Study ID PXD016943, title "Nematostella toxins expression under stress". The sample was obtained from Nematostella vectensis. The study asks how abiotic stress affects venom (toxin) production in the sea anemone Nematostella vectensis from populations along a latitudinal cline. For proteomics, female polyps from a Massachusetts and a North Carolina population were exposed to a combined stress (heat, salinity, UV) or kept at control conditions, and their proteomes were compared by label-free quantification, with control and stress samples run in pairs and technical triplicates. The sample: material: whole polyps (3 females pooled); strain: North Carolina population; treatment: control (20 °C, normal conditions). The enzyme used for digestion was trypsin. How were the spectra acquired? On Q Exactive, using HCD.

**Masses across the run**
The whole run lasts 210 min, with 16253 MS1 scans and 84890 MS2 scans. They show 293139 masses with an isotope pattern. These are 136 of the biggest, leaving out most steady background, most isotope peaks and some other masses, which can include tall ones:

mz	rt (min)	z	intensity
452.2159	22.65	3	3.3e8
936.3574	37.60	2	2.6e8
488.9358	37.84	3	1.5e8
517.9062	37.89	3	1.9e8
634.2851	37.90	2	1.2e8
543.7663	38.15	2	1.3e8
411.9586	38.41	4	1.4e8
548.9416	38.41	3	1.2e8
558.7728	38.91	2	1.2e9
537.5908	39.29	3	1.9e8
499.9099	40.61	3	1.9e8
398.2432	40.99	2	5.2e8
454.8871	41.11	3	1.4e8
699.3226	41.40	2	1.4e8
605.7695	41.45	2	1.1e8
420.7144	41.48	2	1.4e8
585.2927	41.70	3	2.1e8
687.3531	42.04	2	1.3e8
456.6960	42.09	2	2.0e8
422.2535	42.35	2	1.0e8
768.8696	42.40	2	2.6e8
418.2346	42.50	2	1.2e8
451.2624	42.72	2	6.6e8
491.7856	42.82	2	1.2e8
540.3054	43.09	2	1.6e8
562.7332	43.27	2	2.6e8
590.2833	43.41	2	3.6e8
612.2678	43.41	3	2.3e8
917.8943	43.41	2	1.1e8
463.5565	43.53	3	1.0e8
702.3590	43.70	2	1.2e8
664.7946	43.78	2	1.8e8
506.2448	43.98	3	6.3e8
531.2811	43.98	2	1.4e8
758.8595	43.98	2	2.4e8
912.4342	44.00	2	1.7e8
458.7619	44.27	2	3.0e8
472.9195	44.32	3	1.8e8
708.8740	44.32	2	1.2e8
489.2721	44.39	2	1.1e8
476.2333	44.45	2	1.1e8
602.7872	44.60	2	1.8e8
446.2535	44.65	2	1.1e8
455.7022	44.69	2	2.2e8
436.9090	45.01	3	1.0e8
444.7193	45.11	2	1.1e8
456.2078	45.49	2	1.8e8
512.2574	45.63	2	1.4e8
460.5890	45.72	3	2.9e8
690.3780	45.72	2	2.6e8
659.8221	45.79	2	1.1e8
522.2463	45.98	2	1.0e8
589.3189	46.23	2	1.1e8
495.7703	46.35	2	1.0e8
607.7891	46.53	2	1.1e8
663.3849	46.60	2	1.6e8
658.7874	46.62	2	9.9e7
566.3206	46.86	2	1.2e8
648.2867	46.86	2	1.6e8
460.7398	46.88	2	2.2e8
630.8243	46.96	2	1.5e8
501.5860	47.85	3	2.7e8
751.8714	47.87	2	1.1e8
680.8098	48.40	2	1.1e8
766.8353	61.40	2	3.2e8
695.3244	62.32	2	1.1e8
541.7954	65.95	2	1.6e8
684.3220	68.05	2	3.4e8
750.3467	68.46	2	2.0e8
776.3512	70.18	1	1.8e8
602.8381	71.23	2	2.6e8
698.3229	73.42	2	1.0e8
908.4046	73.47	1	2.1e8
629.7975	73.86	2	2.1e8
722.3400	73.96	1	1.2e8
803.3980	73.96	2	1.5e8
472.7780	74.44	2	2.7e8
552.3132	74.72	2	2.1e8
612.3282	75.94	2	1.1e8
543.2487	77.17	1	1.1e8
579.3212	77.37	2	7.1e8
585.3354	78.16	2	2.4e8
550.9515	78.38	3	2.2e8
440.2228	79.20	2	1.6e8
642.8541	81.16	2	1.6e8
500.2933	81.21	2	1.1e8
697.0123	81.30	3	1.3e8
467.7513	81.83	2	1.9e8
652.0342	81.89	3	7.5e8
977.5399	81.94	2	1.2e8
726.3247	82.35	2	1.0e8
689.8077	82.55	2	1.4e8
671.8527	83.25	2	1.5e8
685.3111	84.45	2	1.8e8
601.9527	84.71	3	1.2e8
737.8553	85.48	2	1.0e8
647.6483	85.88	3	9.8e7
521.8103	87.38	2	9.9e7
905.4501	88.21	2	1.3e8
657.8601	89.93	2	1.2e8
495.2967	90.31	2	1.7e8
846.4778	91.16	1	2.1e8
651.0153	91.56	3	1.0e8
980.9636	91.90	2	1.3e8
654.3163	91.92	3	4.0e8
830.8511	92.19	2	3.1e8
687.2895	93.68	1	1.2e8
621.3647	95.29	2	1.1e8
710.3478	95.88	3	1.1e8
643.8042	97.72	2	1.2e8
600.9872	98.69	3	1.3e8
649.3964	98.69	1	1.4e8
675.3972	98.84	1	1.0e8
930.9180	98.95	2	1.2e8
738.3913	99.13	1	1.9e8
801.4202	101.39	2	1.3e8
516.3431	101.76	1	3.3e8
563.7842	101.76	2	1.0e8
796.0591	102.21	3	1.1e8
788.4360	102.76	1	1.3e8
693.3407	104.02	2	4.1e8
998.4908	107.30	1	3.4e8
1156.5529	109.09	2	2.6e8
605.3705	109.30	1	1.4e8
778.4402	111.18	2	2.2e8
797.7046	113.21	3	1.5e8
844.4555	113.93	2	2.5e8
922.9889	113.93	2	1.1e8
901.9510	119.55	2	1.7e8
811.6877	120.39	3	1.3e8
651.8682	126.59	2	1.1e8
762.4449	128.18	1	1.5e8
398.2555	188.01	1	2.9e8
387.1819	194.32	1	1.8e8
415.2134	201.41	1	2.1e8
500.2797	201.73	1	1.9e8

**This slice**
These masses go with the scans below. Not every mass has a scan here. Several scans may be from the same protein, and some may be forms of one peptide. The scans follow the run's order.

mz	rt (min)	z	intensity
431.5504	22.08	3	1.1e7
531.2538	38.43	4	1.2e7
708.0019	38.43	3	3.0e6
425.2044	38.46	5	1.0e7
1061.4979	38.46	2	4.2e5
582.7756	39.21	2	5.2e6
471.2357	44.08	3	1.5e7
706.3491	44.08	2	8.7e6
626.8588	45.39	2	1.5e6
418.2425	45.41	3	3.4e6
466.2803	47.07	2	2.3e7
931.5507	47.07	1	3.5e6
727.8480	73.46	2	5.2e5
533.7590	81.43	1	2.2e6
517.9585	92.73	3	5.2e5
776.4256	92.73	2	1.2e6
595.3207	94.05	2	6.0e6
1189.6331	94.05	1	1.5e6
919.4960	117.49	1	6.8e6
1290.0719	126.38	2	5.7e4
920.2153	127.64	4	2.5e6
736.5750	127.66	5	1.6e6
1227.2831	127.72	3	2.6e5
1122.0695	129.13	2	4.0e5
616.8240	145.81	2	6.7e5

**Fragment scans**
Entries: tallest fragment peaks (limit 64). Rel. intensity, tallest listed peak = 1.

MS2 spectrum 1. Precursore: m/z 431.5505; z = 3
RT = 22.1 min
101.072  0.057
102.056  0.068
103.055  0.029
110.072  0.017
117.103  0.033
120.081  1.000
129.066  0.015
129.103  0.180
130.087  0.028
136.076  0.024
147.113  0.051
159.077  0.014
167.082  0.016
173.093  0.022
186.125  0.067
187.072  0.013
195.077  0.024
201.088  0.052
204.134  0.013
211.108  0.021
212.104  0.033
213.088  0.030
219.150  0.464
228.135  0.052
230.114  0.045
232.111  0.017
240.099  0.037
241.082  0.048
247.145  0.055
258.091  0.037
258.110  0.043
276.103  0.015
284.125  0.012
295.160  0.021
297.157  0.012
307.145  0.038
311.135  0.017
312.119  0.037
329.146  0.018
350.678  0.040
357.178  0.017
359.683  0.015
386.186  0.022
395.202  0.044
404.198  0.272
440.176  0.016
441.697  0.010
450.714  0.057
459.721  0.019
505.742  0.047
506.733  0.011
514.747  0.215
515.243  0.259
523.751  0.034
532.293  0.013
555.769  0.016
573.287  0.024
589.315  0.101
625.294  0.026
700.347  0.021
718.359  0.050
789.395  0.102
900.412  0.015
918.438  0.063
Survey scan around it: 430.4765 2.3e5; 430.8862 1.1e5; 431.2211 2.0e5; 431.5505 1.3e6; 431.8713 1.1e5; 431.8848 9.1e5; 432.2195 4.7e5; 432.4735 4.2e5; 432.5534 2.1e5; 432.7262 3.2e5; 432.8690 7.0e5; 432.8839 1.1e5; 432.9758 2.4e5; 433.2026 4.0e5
Fragment ions: 147.11 = y1 +K, 307.15 = y2 +C[Carbamidomethyl], 404.20 = y3 +P, 532.29 = y4 +K, 589.32 = y5 +G, 295.16 = y5(2+), 718.36 = y6 +E, 359.68 = y6(2+), 789.40 = y7 +A, 395.20 = y7(2+), 918.44 = y8 +E, 459.72 = y8(2+), 523.75 = y9(2+) +Q, 573.29 = y10(2+) +V, 247.15 = b2 +FV, 129.10 = y1-H2O, 130.09 = y1-NH3, 386.19 = y3-H2O, 700.35 = y6-H2O, 350.68 = y6-H2O(2+), 450.71 = y8-H2O(2+), 514.75 = y9-H2O(2+), 515.24 = y9-NH3(2+), 219.15 = a2, 159.08 = internal-EG-CO, 173.09 = internal-EA-CO, 186.13 = internal-GK, 187.07 = internal-EG, 201.09 = internal-EA, 228.14 = internal-VQ, 230.11 = internal-QE-CO, 240.10 = internal-QE-H2O, 258.09 = internal-PC[Carbamidomethyl], 258.11 = internal-QE, 311.14 = internal-QEA-H2O, 329.15 = internal-QEA, 357.18 = internal-VQE, 101.07 = Q immonium, 102.06 = E immonium, 120.08 = F immonium
Top hit: FVQEAEGKPC[Carbamidomethyl]K
Chance of being right: 0.99
Protein: Superoxide dismutase [Cu-Zn] (NEMVEDRAFT_v1g165732, A7S2P2)

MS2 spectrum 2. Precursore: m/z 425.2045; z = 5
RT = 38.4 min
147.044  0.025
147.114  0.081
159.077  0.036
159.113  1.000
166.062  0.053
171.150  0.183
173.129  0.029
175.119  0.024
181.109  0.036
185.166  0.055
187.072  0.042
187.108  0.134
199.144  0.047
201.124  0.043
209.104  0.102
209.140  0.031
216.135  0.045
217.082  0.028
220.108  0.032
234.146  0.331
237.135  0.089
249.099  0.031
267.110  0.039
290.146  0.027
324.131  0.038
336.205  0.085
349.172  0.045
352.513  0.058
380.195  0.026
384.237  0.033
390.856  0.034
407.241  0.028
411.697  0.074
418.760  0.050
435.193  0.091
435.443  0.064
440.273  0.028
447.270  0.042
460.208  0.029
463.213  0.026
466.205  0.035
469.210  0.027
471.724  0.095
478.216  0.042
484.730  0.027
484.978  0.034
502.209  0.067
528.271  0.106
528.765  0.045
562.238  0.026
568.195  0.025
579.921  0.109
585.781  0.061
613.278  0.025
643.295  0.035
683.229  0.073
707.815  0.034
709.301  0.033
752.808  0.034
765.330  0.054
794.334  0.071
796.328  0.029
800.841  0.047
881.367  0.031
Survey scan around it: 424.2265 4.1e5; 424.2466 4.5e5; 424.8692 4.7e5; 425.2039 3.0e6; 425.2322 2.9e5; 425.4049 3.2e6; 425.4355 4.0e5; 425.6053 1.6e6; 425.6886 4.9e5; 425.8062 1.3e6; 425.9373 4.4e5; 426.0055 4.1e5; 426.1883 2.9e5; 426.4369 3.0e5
Fragment ions: 147.11 = y1 +K, 234.15 = y2 +S, 349.17 = y3 +D, 478.22 = y4 +E, 471.72 = y9(2+), 528.27 = y10(2+) +L, 352.51 = y10(3+), 585.78 = y11(2+) +D, 390.86 = y11(3+), 643.30 = y12(2+) +D, 707.82 = y13(2+) +E, 765.33 = y14(2+) +D, 800.84 = y15(2+) +A, 579.92 = y16(3+) +H, 187.11 = b2 +SV, 216.14 = y2-H2O, 460.21 = y4-H2O, 463.21 = y9-NH3(2+), 159.11 = a2, 159.08 = internal-AD-CO, 171.15 = internal-VV-CO, 181.11 = internal-HA-CO, 187.07 = internal-AD, 199.14 = internal-VV, 209.10 = internal-HA, 209.14 = internal-VH-CO, 237.14 = internal-VH, 249.10 = internal-HE-H2O, 267.11 = internal-HE, 324.13 = internal-HAD, 336.21 = internal-VVH, 384.24 = internal-LGRG, 407.24 = internal-VVHA
Top hit: SVVVHADEDDLGRGGHEDSK
Chance of being right: 0.99
Protein: Superoxide dismutase [Cu-Zn] (NEMVEDRAFT_v1g165732, A7S2P2)

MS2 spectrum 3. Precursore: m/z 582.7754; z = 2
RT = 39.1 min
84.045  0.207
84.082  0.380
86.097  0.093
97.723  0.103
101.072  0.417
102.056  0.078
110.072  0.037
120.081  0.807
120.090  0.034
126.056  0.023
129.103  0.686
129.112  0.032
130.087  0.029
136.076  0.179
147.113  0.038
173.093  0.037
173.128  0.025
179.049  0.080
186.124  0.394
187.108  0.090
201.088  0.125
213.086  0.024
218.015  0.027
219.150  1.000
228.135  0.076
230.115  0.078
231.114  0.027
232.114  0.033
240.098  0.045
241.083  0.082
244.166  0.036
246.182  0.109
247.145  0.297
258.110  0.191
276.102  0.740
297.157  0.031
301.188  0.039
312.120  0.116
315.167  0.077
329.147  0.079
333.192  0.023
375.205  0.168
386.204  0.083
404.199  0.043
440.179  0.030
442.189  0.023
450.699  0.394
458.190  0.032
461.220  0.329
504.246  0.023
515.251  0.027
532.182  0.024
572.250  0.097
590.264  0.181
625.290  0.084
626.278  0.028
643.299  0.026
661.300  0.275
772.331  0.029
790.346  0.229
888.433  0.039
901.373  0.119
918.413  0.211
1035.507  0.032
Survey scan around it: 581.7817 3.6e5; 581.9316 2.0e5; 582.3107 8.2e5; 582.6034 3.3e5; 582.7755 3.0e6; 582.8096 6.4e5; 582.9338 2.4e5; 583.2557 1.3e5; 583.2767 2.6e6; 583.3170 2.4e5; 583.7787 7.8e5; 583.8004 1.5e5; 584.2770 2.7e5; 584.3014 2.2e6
Compared with scan 1, the neutral mass is about 128.09 Da lighter. The peaks in common include scan 1's b2. Moved by the same mass: that scan's y2 to 179.05 (y1 here), y3 to 276.10 (y2 here), y4 to 404.20 (y3 here), y5 to 461.22 (y4 here), y6 to 590.26 (y5 here).
Fragment ions: 179.05 = y1 +C[Carbamidomethyl], 276.10 = y2 +P, 404.20 = y3 +K, 461.22 = y4 +G, 590.26 = y5 +E, 661.30 = y6 +A, 790.35 = y7 +E, 247.15 = b2 +FV, 375.21 = b3 +Q, 504.25 = b4 +E, 572.25 = y5-H2O, 772.33 = y7-H2O, 901.37 = y8-NH3, 450.70 = y8-H2O(2+), 219.15 = a2, 173.09 = internal-EA-CO, 186.12 = internal-GK, 201.09 = internal-EA, 228.14 = internal-VQ, 230.12 = internal-QE-CO, 240.10 = internal-QE-H2O, 258.11 = internal-QE, 297.16 = internal-EGK-H2O, 315.17 = internal-EGK, 329.15 = internal-QEA, 386.20 = internal-AEGK, 458.19 = internal-QEAE, 84.05 = E-H2O immonium, 84.08 = K-NH3 immonium, 101.07 = Q immonium, 102.06 = E immonium, 120.08 = F immonium
Top hit: FVQEAEGKPC[Carbamidomethyl]
Chance of being right: 0.99
Protein: Superoxide dismutase [Cu-Zn] (NEMVEDRAFT_v1g165732, A7S2P2)

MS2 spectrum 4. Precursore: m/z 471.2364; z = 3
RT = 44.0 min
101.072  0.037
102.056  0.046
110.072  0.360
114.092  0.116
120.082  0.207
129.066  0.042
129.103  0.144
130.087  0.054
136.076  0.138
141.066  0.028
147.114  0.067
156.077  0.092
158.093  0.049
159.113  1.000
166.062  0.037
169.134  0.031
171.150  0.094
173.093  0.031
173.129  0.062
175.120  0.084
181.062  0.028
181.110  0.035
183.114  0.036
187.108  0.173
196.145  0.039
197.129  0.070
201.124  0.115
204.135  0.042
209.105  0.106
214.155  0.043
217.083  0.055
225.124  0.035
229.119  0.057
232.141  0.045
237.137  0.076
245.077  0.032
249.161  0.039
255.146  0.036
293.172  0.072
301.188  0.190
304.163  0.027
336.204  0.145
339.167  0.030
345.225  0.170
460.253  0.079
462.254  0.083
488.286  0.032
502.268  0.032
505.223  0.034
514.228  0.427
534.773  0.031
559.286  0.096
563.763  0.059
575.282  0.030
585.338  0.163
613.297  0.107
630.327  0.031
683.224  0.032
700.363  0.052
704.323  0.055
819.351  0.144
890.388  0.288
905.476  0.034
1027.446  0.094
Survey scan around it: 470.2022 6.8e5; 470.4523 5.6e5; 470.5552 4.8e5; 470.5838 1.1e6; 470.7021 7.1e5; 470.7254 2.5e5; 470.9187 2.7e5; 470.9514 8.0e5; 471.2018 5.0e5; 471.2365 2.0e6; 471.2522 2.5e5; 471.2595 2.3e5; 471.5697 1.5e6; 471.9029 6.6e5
Fragment ions: 175.12 = y1 +R, 232.14 = y2 +G, 345.23 = y3 +L, 460.25 = y4 +D, 575.28 = y5 +D, 704.32 = y6 +E, 819.35 = y7 +D, 890.39 = y8 +A, 1027.45 = y9 +H, 514.23 = y9(2+), 563.76 = y10(2+) +V, 613.30 = y11(2+) +V, 187.11 = b2 +SV, 158.09 = y1-NH3, 505.22 = y9-H2O(2+), 159.11 = a2, 181.11 = internal-HA-CO, 201.12 = internal-DL-CO, 209.11 = internal-HA, 217.08 = internal-DE-CO, 229.12 = internal-DL, 237.14 = internal-VH, 245.08 = internal-DE, 336.20 = internal-VVH, 102.06 = E immonium, 110.07 = H immonium
Top hit: SVVVHADEDDLGR
Chance of being right: 0.99
Protein: Superoxide dismutase [Cu-Zn] (NEMVEDRAFT_v1g165732, A7S2P2)

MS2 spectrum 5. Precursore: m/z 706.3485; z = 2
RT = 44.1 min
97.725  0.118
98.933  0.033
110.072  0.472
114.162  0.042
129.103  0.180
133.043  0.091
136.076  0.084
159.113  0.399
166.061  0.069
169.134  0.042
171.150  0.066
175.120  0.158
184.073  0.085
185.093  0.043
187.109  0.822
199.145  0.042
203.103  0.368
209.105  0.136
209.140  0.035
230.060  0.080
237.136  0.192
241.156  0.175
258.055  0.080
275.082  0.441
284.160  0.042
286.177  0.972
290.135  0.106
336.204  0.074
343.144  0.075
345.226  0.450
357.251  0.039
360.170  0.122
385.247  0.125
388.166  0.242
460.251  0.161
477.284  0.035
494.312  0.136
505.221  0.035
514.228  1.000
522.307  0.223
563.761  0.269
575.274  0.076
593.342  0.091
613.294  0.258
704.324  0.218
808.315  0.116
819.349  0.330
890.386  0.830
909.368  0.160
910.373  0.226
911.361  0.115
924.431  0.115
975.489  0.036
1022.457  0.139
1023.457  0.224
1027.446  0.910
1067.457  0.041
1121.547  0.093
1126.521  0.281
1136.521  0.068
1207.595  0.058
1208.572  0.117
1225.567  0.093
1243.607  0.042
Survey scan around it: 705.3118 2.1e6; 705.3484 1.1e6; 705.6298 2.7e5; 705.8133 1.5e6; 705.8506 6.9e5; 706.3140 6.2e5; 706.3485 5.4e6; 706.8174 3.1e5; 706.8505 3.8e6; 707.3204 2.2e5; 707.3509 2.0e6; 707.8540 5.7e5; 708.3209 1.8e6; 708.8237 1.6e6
Same neutral mass as scan 4, in a different charge state and at about the same time. The peaks in common include that scan's y5, y6, y7, y8, y9, y9(2+), y10(2+) and y11(2+).
Fragment ions: 175.12 = y1 +R, 345.23 = y3 +LG, 460.25 = y4 +D, 575.27 = y5 +D, 704.32 = y6 +E, 819.35 = y7 +D, 890.39 = y8 +A, 1027.45 = y9 +H, 514.23 = y9(2+), 1126.52 = y10 +V, 563.76 = y10(2+), 1225.57 = y11 +V, 613.29 = y11(2+), 187.11 = b2 +SV, 286.18 = b3 +V, 385.25 = b4 +V, 522.31 = b5 +H, 593.34 = b6 +A, 1067.46 = b10, 505.22 = y9-H2O(2+), 1208.57 = y11-NH3, 159.11 = a2, 357.25 = a4, 494.31 = a5, 171.15 = internal-VV-CO, 199.15 = internal-VV, 209.11 = internal-HA, 209.14 = internal-VH-CO, 237.14 = internal-VH, 336.20 = internal-VVH, 110.07 = H immonium
Top hit: SVVVHADEDDLGR
Chance of being right: 0.99
Protein: Superoxide dismutase [Cu-Zn] (NEMVEDRAFT_v1g165732, A7S2P2)

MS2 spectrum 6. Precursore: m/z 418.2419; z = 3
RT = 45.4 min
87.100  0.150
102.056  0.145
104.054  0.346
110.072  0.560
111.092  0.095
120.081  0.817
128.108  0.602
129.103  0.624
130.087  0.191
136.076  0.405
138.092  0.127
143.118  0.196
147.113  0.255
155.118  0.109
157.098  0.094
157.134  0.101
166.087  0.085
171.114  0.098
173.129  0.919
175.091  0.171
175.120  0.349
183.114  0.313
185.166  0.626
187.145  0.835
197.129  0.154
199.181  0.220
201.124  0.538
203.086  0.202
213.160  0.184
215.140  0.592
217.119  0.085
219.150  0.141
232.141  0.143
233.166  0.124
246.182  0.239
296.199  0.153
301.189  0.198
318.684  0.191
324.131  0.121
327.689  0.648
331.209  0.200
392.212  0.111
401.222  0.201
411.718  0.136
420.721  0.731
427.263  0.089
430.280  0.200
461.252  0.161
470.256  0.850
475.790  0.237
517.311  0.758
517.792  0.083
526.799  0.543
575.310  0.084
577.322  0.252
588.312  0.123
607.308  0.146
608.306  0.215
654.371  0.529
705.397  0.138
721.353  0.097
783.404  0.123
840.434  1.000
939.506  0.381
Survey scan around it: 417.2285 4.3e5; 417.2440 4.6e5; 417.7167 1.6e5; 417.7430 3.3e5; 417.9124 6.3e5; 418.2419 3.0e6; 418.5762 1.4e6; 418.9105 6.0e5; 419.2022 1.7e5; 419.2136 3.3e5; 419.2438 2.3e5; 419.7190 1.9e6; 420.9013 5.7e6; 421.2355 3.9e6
Fragment ions: 175.12 = y1 +R, 232.14 = y2 +G, 331.21 = y3 +V, 430.28 = y4 +V, 517.31 = y5 +S, 654.37 = y6 +H, 327.69 = y6(2+), 392.21 = y7(2+) +E, 840.43 = y8 +G, 420.72 = y8(2+), 939.51 = y9 +V, 470.26 = y9(2+), 526.80 = y10(2+) +L, 577.32 = y11(2+) +T, 201.12 = b2 +VT, 318.68 = y6-H2O(2+), 411.72 = y8-H2O(2+), 461.25 = y9-H2O(2+), 517.79 = y10-H2O(2+), 183.11 = b2-H2O, 296.20 = b3-H2O, 173.13 = a2, 129.10 = internal-VG-CO, 157.10 = internal-VG, 185.17 = internal-LV-CO, 187.15 = internal-TL-CO, 197.13 = internal-TL-H2O, 213.16 = internal-LV, 215.14 = internal-TL, 324.13 = internal-GEH, 102.06 = E immonium, 110.07 = H immonium
Top hit: VTLVGEHSVVGR
Chance of being right: 0.99
Protein: Superoxide dismutase [Cu-Zn] (NEMVEDRAFT_v1g165732, A7S2P2)

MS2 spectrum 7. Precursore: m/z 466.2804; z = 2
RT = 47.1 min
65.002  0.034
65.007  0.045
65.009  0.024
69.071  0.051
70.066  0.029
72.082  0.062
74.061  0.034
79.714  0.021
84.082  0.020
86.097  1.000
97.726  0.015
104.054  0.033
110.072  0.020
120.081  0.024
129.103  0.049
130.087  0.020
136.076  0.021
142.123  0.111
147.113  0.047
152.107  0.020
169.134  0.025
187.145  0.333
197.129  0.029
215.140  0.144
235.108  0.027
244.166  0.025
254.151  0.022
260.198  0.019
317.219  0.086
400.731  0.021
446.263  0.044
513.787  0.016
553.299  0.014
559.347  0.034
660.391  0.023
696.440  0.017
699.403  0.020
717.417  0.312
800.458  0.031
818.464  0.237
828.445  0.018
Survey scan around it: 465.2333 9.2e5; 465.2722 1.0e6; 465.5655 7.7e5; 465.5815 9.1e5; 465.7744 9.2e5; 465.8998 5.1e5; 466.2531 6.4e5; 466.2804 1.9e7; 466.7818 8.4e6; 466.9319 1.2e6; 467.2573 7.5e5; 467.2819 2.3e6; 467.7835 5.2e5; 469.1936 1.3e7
Fragment ions: 147.11 = y1 +K, 260.20 = y2 +L, 317.22 = y3 +G, 446.26 = y4 +E, 559.35 = y5 +I, 660.39 = y6 +T, 717.42 = y7 +G, 818.46 = y8 +T, 215.14 = b2 +IT, 129.10 = y1-H2O, 130.09 = y1-NH3, 699.40 = y7-H2O, 800.46 = y8-H2O, 400.73 = y8-H2O(2+), 197.13 = b2-H2O, 254.15 = b3-H2O, 187.15 = a2, 244.17 = a3, 74.06 = T immonium, 84.08 = K-NH3 immonium, 86.10 = L/I immonium
Top hit: ITGTIEGLK
Chance of being right: 0.99
Protein: Superoxide dismutase [Cu-Zn] (NEMVEDRAFT_v1g165732, A7S2P2)

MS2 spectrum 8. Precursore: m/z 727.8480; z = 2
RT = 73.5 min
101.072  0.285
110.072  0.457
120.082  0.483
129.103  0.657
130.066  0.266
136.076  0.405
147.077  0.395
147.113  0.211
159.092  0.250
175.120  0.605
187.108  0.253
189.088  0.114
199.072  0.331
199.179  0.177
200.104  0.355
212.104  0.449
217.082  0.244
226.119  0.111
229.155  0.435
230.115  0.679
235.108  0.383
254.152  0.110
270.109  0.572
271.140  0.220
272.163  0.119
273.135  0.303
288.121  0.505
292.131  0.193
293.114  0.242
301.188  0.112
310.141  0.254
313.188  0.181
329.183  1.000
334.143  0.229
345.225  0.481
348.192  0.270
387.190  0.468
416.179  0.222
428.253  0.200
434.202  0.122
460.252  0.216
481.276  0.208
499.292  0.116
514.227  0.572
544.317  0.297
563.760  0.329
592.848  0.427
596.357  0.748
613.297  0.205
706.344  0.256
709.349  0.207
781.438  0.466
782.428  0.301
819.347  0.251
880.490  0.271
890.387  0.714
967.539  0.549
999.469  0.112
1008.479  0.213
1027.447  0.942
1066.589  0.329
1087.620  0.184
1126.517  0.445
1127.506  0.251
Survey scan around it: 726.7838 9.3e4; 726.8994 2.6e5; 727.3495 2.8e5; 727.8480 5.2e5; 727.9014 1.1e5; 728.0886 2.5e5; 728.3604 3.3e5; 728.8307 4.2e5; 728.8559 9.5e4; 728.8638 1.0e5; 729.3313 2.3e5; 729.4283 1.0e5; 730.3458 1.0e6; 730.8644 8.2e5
Compared with scan 4, this peptide measures about 42.99 Da heavier. The peaks in common include that scan's y3, y4, y7, y8, y9, y9(2+), y10(2+) and y11(2+).
Fragment ions: 175.12 = y1 +R, 345.23 = y3 +LG, 460.25 = y4 +D, 819.35 = y7 +DED, 890.39 = y8 +A, 1027.45 = y9 +H, 514.23 = y9(2+), 1126.52 = y10 +V, 563.76 = y10(2+), 613.30 = y11(2+) +V, 230.12 = b2 +[Carbamyl]-SV, 329.18 = b3 +V, 428.25 = b4 +V, 212.10 = b2-H2O, 301.19 = a3, 110.07 = H immonium
Top hit: [Carbamyl]-SVVVHADEDDLGR
Chance of being right: 0.90
Protein: Superoxide dismutase [Cu-Zn] (NEMVEDRAFT_v1g165732, A7S2P2)

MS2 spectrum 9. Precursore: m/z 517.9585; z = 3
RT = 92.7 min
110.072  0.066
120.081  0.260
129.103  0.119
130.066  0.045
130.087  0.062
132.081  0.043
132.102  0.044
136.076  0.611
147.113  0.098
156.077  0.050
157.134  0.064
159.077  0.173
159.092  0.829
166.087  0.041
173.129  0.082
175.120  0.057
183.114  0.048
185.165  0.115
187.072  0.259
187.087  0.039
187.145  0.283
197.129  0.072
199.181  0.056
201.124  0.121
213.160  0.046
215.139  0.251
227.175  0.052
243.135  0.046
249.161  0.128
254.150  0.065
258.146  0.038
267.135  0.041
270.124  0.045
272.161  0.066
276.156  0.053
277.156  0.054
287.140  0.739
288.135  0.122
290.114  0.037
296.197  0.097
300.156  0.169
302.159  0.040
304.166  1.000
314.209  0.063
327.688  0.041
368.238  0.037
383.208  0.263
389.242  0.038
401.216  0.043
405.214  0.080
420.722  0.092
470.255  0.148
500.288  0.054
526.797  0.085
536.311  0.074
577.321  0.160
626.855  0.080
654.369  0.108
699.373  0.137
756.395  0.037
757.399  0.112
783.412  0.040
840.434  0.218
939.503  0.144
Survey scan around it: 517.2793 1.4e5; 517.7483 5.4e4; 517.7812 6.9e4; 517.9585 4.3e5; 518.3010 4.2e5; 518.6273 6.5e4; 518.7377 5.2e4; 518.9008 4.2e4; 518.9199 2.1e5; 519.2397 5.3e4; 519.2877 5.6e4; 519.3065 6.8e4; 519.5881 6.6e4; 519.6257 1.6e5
Relative to scan 6, this peptide measures about 299.15 Da heavier. Shared peaks include scan 6's y6, y6(2+), y8, y8(2+), y9, y9(2+), y10(2+) and y11(2+).
Fragment ions: 175.12 = y1 +R, 654.37 = y6, 327.69 = y6(2+), 783.41 = y7 +E, 840.43 = y8 +G, 420.72 = y8(2+), 939.50 = y9 +V, 470.26 = y9(2+), 526.80 = y10(2+) +L, 577.32 = y11(2+) +T, 626.86 = y12(2+) +V, 187.07 = b2 +DA, 300.16 = b3 +L, 500.29 = y5-NH3, 383.21 = y7-H2O(2+), 159.08 = a2, 272.16 = a3, 296.20 = internal-LVT-H2O, 314.21 = internal-LVT, 110.07 = H immonium
Top hit: DALVTLVGEHSVVGR
Chance of being right: 0.99
Protein: Superoxide dismutase [Cu-Zn] (NEMVEDRAFT_v1g165732, A7S2P2)

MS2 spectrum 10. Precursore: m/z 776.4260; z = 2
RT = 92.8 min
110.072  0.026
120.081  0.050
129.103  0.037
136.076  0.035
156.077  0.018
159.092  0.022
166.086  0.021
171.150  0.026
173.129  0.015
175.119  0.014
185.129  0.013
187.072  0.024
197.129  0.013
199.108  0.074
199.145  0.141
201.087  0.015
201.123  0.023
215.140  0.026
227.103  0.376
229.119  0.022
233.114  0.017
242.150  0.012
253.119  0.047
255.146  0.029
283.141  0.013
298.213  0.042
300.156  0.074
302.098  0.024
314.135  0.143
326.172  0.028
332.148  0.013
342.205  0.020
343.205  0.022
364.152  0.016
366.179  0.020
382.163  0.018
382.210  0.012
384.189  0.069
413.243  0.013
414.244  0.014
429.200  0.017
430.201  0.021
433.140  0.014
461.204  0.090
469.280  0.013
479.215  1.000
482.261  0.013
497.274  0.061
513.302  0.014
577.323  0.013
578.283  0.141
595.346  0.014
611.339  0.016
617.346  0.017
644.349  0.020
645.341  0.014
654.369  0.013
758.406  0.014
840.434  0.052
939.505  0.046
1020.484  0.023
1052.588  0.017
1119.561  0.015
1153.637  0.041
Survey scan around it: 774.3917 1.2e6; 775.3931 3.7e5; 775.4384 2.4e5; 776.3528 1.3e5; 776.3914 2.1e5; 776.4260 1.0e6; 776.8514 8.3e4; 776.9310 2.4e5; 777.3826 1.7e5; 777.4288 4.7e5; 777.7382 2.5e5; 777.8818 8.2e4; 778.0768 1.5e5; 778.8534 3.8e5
Same neutral mass as scan 9, at another charge and at about the same time. Recurring here: that scan's b2, b3, y1, y6, y8, y9 and y11(2+).
Fragment ions: 175.12 = y1 +R, 654.37 = y6, 840.43 = y8 +GE, 939.51 = y9 +V, 1052.59 = y10 +L, 1153.64 = y11 +T, 577.32 = y11(2+), 187.07 = b2 +DA, 300.16 = b3 +L, 482.26 = b5-H2O, 595.35 = b6-H2O, 110.07 = H immonium
Top hit: DALVTLVGEHSVVGR
Chance of being right: 0.90
Protein: Superoxide dismutase [Cu-Zn] (NEMVEDRAFT_v1g165732, A7S2P2)

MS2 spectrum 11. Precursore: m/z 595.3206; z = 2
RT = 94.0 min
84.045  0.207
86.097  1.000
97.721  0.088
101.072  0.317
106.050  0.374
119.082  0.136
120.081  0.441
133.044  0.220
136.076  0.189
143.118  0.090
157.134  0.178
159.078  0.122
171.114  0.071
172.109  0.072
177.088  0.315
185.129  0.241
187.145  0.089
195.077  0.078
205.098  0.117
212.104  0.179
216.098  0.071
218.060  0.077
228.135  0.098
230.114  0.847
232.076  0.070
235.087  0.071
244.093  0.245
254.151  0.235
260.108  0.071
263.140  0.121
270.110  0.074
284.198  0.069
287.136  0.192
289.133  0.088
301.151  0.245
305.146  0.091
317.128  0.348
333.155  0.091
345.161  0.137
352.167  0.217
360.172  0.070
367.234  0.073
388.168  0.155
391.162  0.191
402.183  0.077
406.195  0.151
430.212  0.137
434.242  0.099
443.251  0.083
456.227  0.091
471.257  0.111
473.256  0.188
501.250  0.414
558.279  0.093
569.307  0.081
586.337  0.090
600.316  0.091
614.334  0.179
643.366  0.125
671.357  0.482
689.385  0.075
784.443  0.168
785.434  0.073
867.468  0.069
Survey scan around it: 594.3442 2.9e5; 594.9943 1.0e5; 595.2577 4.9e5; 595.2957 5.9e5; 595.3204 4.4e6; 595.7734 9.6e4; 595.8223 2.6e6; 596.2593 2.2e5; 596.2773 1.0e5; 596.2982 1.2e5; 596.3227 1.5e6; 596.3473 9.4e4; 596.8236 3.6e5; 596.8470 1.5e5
Fragment ions: 106.05 = y1 +S, 177.09 = y2 +A, 305.15 = y3 +Q, 406.20 = y4 +T, 689.39 = y7 +IGI, 185.13 = b2 +LA, 345.16 = b3 +C[Carbamidomethyl], 402.18 = b4 +G, 501.25 = b5 +V, 614.33 = b6 +I, 671.36 = b7 +G, 784.44 = b8 +I, 159.08 = y2-H2O, 287.14 = y3-H2O, 157.13 = a2, 473.26 = a5, 586.34 = a6, 643.37 = a7, 284.20 = internal-IGI, 301.15 = internal-TQA, 317.13 = internal-C[Carbamidomethyl]GV, 388.17 = internal-AC[Carbamidomethyl]GV, 430.21 = internal-C[Carbamidomethyl]GVI, 84.05 = Q-NH3 immonium, 86.10 = L/I immonium, 101.07 = Q immonium, 133.04 = C(cam) immonium
Top hit: LAC[Carbamidomethyl]GVIGITQAS
Chance of being right: 0.99
Protein: Superoxide dismutase [Cu-Zn] (NEMVEDRAFT_v1g165732, A7S2P2)

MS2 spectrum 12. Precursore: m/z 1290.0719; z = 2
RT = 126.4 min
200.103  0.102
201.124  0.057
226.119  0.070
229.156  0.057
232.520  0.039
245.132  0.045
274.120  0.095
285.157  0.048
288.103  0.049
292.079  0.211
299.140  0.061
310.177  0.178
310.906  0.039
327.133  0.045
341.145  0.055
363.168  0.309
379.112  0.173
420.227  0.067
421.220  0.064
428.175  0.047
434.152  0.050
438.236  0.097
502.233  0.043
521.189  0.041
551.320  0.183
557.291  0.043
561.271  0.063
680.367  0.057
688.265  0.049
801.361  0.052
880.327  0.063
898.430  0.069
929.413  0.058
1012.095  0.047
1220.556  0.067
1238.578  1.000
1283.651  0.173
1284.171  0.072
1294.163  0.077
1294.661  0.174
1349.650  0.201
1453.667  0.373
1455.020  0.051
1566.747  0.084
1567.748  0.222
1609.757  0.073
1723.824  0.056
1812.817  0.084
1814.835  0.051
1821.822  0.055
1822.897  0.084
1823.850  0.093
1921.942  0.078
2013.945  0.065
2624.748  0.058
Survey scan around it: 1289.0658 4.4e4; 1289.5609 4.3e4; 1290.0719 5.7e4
Fragment ions: nothing assigned
Top hit: unidentified

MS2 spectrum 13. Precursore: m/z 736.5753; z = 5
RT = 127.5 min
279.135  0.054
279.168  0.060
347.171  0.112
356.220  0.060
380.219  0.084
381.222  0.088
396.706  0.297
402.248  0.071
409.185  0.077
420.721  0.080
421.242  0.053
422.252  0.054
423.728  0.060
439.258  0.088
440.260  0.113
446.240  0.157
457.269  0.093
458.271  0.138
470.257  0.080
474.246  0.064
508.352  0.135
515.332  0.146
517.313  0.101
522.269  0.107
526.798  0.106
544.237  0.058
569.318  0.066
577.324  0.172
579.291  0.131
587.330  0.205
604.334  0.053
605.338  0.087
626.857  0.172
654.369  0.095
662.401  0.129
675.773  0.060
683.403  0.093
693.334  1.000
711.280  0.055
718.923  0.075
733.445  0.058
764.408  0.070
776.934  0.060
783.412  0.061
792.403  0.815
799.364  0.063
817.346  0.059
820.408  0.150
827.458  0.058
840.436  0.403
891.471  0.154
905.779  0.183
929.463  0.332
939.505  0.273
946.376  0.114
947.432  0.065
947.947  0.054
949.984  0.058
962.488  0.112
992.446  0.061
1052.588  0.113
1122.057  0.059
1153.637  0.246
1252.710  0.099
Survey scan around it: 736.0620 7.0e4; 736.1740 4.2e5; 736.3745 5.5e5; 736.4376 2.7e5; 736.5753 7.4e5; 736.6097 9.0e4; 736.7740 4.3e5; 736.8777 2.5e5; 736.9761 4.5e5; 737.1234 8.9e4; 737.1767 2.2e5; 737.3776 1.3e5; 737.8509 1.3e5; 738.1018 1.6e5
Fragment ions: 517.31 = y5, 654.37 = y6 +H, 783.41 = y7 +E, 840.44 = y8 +G, 420.72 = y8(2+), 939.51 = y9 +V, 470.26 = y9(2+), 1052.59 = y10 +L, 526.80 = y10(2+), 1153.64 = y11 +T, 577.32 = y11(2+), 1252.71 = y12 +V, 626.86 = y12(2+), 683.40 = y13(2+) +L, 718.92 = y14(2+) +A, 949.98 = y18(2+), 1122.06 = y21(2+) +AC[Carbamidomethyl]I, 905.78 = y26(3+), 929.46 = y27(3+) +A, 409.19 = b4, 522.27 = b5 +L, 579.29 = b6 +G, 693.33 = b7 +N, 347.17 = b7(2+), 792.40 = b8 +V, 396.71 = b8(2+), 891.47 = b9 +V, 446.24 = b9(2+), 764.41 = a8
Top hit: HVGDLGNVVAGDDGKAC[Carbamidomethyl]IDMTDALVTLVGEHSVVGR as its M+2 isotope
Chance of being right: 0.99
Protein: Superoxide dismutase [Cu-Zn] (NEMVEDRAFT_v1g165732, A7S2P2)

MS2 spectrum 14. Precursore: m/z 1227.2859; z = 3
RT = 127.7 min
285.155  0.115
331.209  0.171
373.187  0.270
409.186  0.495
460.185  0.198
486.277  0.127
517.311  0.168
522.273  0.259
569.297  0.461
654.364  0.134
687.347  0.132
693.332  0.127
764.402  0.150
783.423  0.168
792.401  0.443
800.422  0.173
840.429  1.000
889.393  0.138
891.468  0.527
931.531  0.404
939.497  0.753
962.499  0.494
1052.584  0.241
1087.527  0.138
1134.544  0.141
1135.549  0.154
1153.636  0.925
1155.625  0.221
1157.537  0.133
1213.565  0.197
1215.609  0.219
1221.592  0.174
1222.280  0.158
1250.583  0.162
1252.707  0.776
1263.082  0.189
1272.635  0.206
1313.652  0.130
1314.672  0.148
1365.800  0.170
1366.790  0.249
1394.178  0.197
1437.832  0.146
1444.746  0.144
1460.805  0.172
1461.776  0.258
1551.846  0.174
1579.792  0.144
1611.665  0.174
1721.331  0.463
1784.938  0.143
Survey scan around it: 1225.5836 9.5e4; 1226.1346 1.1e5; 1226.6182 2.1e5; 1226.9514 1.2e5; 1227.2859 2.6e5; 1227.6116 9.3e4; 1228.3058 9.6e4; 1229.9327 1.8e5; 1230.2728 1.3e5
Fragment ions: 331.21 = y3 +VGR, 517.31 = y5 +SV, 654.36 = y6 +H, 783.42 = y7 +E, 840.43 = y8 +G, 939.50 = y9 +V, 1052.58 = y10 +L, 1153.64 = y11 +T, 1252.71 = y12 +V, 1365.80 = y13 +L, 1551.85 = y15 +DA, 409.19 = b4, 522.27 = b5 +L, 693.33 = b7 +GN, 792.40 = b8 +V, 891.47 = b9 +V, 962.50 = b10 +A, 1134.54 = b12 +GD, 764.40 = a8, 285.16 = internal-LGN, 460.19 = internal-AC[Carbamidomethyl]ID, 1135.55 = b12 M+1
Top hit: HVGDLGNVVAGDDGKAC[Carbamidomethyl]IDMTDALVTLVGEHSVVGR as its M+3 isotope
Chance of being right: 0.99
Protein: Superoxide dismutase [Cu-Zn] (NEMVEDRAFT_v1g165732, A7S2P2)

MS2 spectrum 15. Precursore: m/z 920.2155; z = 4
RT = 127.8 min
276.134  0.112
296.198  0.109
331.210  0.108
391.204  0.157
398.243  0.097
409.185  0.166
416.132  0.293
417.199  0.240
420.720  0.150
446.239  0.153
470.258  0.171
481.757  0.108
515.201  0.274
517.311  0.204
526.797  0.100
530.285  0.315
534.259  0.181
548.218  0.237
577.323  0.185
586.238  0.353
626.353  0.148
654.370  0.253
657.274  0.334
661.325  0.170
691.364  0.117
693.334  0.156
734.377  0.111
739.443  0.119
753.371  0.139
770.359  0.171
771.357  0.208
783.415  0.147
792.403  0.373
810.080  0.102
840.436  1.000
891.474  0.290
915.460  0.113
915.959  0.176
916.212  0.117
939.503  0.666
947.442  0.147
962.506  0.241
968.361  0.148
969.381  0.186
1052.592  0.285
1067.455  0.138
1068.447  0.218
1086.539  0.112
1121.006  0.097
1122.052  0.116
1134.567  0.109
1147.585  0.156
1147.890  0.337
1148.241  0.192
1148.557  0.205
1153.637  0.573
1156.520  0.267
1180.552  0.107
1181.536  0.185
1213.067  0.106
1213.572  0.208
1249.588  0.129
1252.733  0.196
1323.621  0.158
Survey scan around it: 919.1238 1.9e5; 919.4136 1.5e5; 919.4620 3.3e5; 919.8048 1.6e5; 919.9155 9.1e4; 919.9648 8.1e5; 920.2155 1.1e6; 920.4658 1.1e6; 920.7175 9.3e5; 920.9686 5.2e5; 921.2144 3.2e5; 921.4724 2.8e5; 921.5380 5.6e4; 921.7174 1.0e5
Fragment ions: 331.21 = y3 +VGR, 517.31 = y5 +SV, 654.37 = y6 +H, 783.42 = y7 +E, 840.44 = y8 +G, 420.72 = y8(2+), 939.50 = y9 +V, 470.26 = y9(2+), 1052.59 = y10 +L, 526.80 = y10(2+), 1153.64 = y11 +T, 577.32 = y11(2+), 1086.54 = y20(2+), 1122.05 = y21(2+) +A, 810.08 = y23(3+) +GK, 409.19 = b4, 693.33 = b7 +LGN, 792.40 = b8 +V, 891.47 = b9 +V, 446.24 = b9(2+), 962.51 = b10 +A, 481.76 = b10(2+), 1134.57 = b12 +GD, 1249.59 = b13 +D, 753.37 = b16(2+) +GKA, 947.44 = b19(2+) +C[Carbamidomethyl]ID, 1121.01 = b22(2+) +MTD, 1156.52 = b23(2+) +A, 771.36 = b23(3+), 1213.07 = b24(2+) +L, 915.46 = precursor-H2O(4+), 1213.57 = b24(2+) M+1
Top hit: HVGDLGNVVAGDDGKAC[Carbamidomethyl]IDMTDALVTLVGEHSVVGR as its M+1 isotope
Chance of being right: 0.99
Protein: Superoxide dismutase [Cu-Zn] (NEMVEDRAFT_v1g165732, A7S2P2)

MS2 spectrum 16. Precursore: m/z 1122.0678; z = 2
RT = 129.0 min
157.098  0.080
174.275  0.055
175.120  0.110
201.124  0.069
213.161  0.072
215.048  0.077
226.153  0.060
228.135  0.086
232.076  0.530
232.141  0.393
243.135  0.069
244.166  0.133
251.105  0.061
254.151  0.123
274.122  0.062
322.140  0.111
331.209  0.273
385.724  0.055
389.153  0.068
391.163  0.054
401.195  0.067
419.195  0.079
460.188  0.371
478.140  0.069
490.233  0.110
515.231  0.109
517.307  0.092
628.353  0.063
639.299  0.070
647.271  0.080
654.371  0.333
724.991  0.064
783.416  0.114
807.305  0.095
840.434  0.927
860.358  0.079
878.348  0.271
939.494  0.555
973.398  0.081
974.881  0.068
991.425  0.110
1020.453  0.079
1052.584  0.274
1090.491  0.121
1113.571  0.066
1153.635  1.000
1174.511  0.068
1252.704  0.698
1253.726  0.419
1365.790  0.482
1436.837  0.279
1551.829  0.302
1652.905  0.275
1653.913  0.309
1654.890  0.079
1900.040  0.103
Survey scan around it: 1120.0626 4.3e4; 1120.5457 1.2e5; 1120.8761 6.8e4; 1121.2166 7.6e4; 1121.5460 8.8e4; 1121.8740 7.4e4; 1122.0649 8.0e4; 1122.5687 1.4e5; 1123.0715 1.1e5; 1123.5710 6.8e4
Relative to scan 9, this peptide measures about 691.27 Da heavier. Recurring here: scan 9's y1, y6, y7 and y8. Moved by the same mass: scan 9's b2 to 878.35 (b8 here), b3 to 991.43 (b9 here).
Fragment ions: 175.12 = y1 +R, 232.14 = y2 +G, 331.21 = y3 +V, 517.31 = y5 +SV, 654.37 = y6 +H, 783.42 = y7 +E, 840.43 = y8 +G, 1052.58 = y10 +LV, 1153.64 = y11 +T, 1252.70 = y12 +V, 1365.79 = y13 +L, 1436.84 = y14 +A, 1652.91 = y16 +TD, 232.08 = b2 +AC[Carbamidomethyl], 460.19 = b4 +ID, 807.31 = b7 +MTD, 878.35 = b8 +A, 991.43 = b9 +L, 1090.49 = b10 +V, 157.10 = internal-VG, 201.12 = internal-VT, 213.16 = internal-LV, 274.12 = internal-C[Carbamidomethyl]I, 389.15 = internal-C[Carbamidomethyl]ID, 1653.91 = y16 M+1
Top hit: AC[Carbamidomethyl]IDMTDALVTLVGEHSVVGR
Chance of being right: 0.99
Protein: Superoxide dismutase [Cu-Zn] (NEMVEDRAFT_v1g165732, A7S2P2)

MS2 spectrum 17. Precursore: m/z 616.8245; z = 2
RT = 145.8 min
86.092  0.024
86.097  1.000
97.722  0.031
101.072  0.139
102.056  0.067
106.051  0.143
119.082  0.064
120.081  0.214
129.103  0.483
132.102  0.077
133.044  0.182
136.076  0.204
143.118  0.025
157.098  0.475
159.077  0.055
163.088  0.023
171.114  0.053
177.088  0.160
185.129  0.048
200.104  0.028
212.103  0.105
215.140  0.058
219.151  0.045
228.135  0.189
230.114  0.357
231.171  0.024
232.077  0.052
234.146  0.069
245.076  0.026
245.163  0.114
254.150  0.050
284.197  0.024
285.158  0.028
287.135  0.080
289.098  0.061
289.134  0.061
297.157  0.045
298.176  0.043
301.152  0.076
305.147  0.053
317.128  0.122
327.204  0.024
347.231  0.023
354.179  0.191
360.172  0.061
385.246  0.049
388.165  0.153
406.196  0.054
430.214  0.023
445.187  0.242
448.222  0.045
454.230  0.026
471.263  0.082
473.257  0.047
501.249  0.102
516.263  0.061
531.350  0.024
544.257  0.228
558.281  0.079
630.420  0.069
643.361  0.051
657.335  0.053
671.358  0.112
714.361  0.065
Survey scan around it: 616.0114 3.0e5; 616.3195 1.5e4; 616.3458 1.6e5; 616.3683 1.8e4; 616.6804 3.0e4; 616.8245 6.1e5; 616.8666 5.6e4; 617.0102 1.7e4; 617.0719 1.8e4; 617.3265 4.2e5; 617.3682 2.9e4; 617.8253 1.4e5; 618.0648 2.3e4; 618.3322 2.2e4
Against scan 11, the neutral mass is about 43.01 Da heavier. Recurring here: scan 11's y1, y2, y3 and y4. Shifted by that mass: scan 11's b2 to 228.14, b3 to 388.17, b4 to 445.19, b5 to 544.26, b6 to 657.34.
Fragment ions: 106.05 = y1 +S, 177.09 = y2 +A, 305.15 = y3 +Q, 406.20 = y4 +T, 157.10 = b1 +[Carbamyl]-L, 228.14 = b2 +A, 388.17 = b3 +C[Carbamidomethyl], 445.19 = b4 +G, 544.26 = b5 +V, 657.34 = b6 +I, 714.36 = b7 +G, 159.08 = y2-H2O, 287.14 = y3-H2O, 558.28 = y6-H2O, 129.10 = a1, 360.17 = a3, 516.26 = a5, 143.12 = internal-IG-CO, 171.11 = internal-IG, 200.10 = internal-QA, 212.10 = internal-TQ-H2O, 215.14 = internal-IT, 230.11 = internal-TQ, 232.08 = internal-AC[Carbamidomethyl], 284.20 = internal-IGI, 289.10 = internal-AC[Carbamidomethyl]G, 301.15 = internal-TQA, 317.13 = internal-C[Carbamidomethyl]GV, 327.20 = internal-GVIG, 385.25 = internal-IGIT, 430.21 = internal-C[Carbamidomethyl]GVI, 86.10 = L/I immonium, 101.07 = Q immonium, 133.04 = C(cam) immonium
Top hit: [Carbamyl]-LAC[Carbamidomethyl]GVIGITQAS
Chance of being right: 0.90
Protein: Superoxide dismutase [Cu-Zn] (NEMVEDRAFT_v1g165732, A7S2P2)

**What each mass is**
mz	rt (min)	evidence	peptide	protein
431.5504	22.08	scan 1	FVQEAEGKPC[Carbamidomethyl]K	Superoxide dismutase [Cu-Zn] (A7S2P2)
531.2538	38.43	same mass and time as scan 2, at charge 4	SVVVHADEDDLGRGGHEDSK	Superoxide dismutase [Cu-Zn] (A7S2P2)
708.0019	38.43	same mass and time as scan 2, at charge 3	SVVVHADEDDLGRGGHEDSK	Superoxide dismutase [Cu-Zn] (A7S2P2)
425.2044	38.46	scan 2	SVVVHADEDDLGRGGHEDSK	Superoxide dismutase [Cu-Zn] (A7S2P2)
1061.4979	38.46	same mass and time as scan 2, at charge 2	SVVVHADEDDLGRGGHEDSK	Superoxide dismutase [Cu-Zn] (A7S2P2)
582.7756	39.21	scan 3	FVQEAEGKPC[Carbamidomethyl]	Superoxide dismutase [Cu-Zn] (A7S2P2)
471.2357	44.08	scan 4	SVVVHADEDDLGR	Superoxide dismutase [Cu-Zn] (A7S2P2)
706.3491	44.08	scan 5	SVVVHADEDDLGR	Superoxide dismutase [Cu-Zn] (A7S2P2)
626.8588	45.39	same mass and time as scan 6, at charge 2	VTLVGEHSVVGR	Superoxide dismutase [Cu-Zn] (A7S2P2)
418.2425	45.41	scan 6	VTLVGEHSVVGR	Superoxide dismutase [Cu-Zn] (A7S2P2)
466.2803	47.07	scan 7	ITGTIEGLK	Superoxide dismutase [Cu-Zn] (A7S2P2)
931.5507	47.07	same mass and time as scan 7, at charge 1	ITGTIEGLK	Superoxide dismutase [Cu-Zn] (A7S2P2)
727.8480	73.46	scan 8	[Carbamyl]-SVVVHADEDDLGR	Superoxide dismutase [Cu-Zn] (A7S2P2)
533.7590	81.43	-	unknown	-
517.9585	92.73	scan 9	DALVTLVGEHSVVGR	Superoxide dismutase [Cu-Zn] (A7S2P2)
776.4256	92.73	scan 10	DALVTLVGEHSVVGR	Superoxide dismutase [Cu-Zn] (A7S2P2)
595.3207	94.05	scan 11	LAC[Carbamidomethyl]GVIGITQAS	Superoxide dismutase [Cu-Zn] (A7S2P2)
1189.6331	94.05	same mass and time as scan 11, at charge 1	LAC[Carbamidomethyl]GVIGITQAS	Superoxide dismutase [Cu-Zn] (A7S2P2)
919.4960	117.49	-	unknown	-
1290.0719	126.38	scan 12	unknown	-
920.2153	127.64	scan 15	HVGDLGNVVAGDDGKAC[Carbamidomethyl]IDMTDALVTLVGEHSVVGR as its M+1 isotope	Superoxide dismutase [Cu-Zn] (A7S2P2)
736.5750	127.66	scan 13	HVGDLGNVVAGDDGKAC[Carbamidomethyl]IDMTDALVTLVGEHSVVGR as its M+2 isotope	Superoxide dismutase [Cu-Zn] (A7S2P2)
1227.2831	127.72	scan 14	HVGDLGNVVAGDDGKAC[Carbamidomethyl]IDMTDALVTLVGEHSVVGR as its M+3 isotope	Superoxide dismutase [Cu-Zn] (A7S2P2)
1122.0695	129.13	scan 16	AC[Carbamidomethyl]IDMTDALVTLVGEHSVVGR	Superoxide dismutase [Cu-Zn] (A7S2P2)
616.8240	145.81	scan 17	[Carbamyl]-LAC[Carbamidomethyl]GVIGITQAS	Superoxide dismutase [Cu-Zn] (A7S2P2)

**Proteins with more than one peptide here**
- Scans 1, 2, 3, 4, 5, 6, 7, 8, 9, 10, 11, 13, 14, 15, 16 and 17: 10 peptides of Superoxide dismutase [Cu-Zn] (NEMVEDRAFT_v1g165732, A7S2P2). These scans cover residues 21-40, 81-136 and 145-156 of its 156 residues.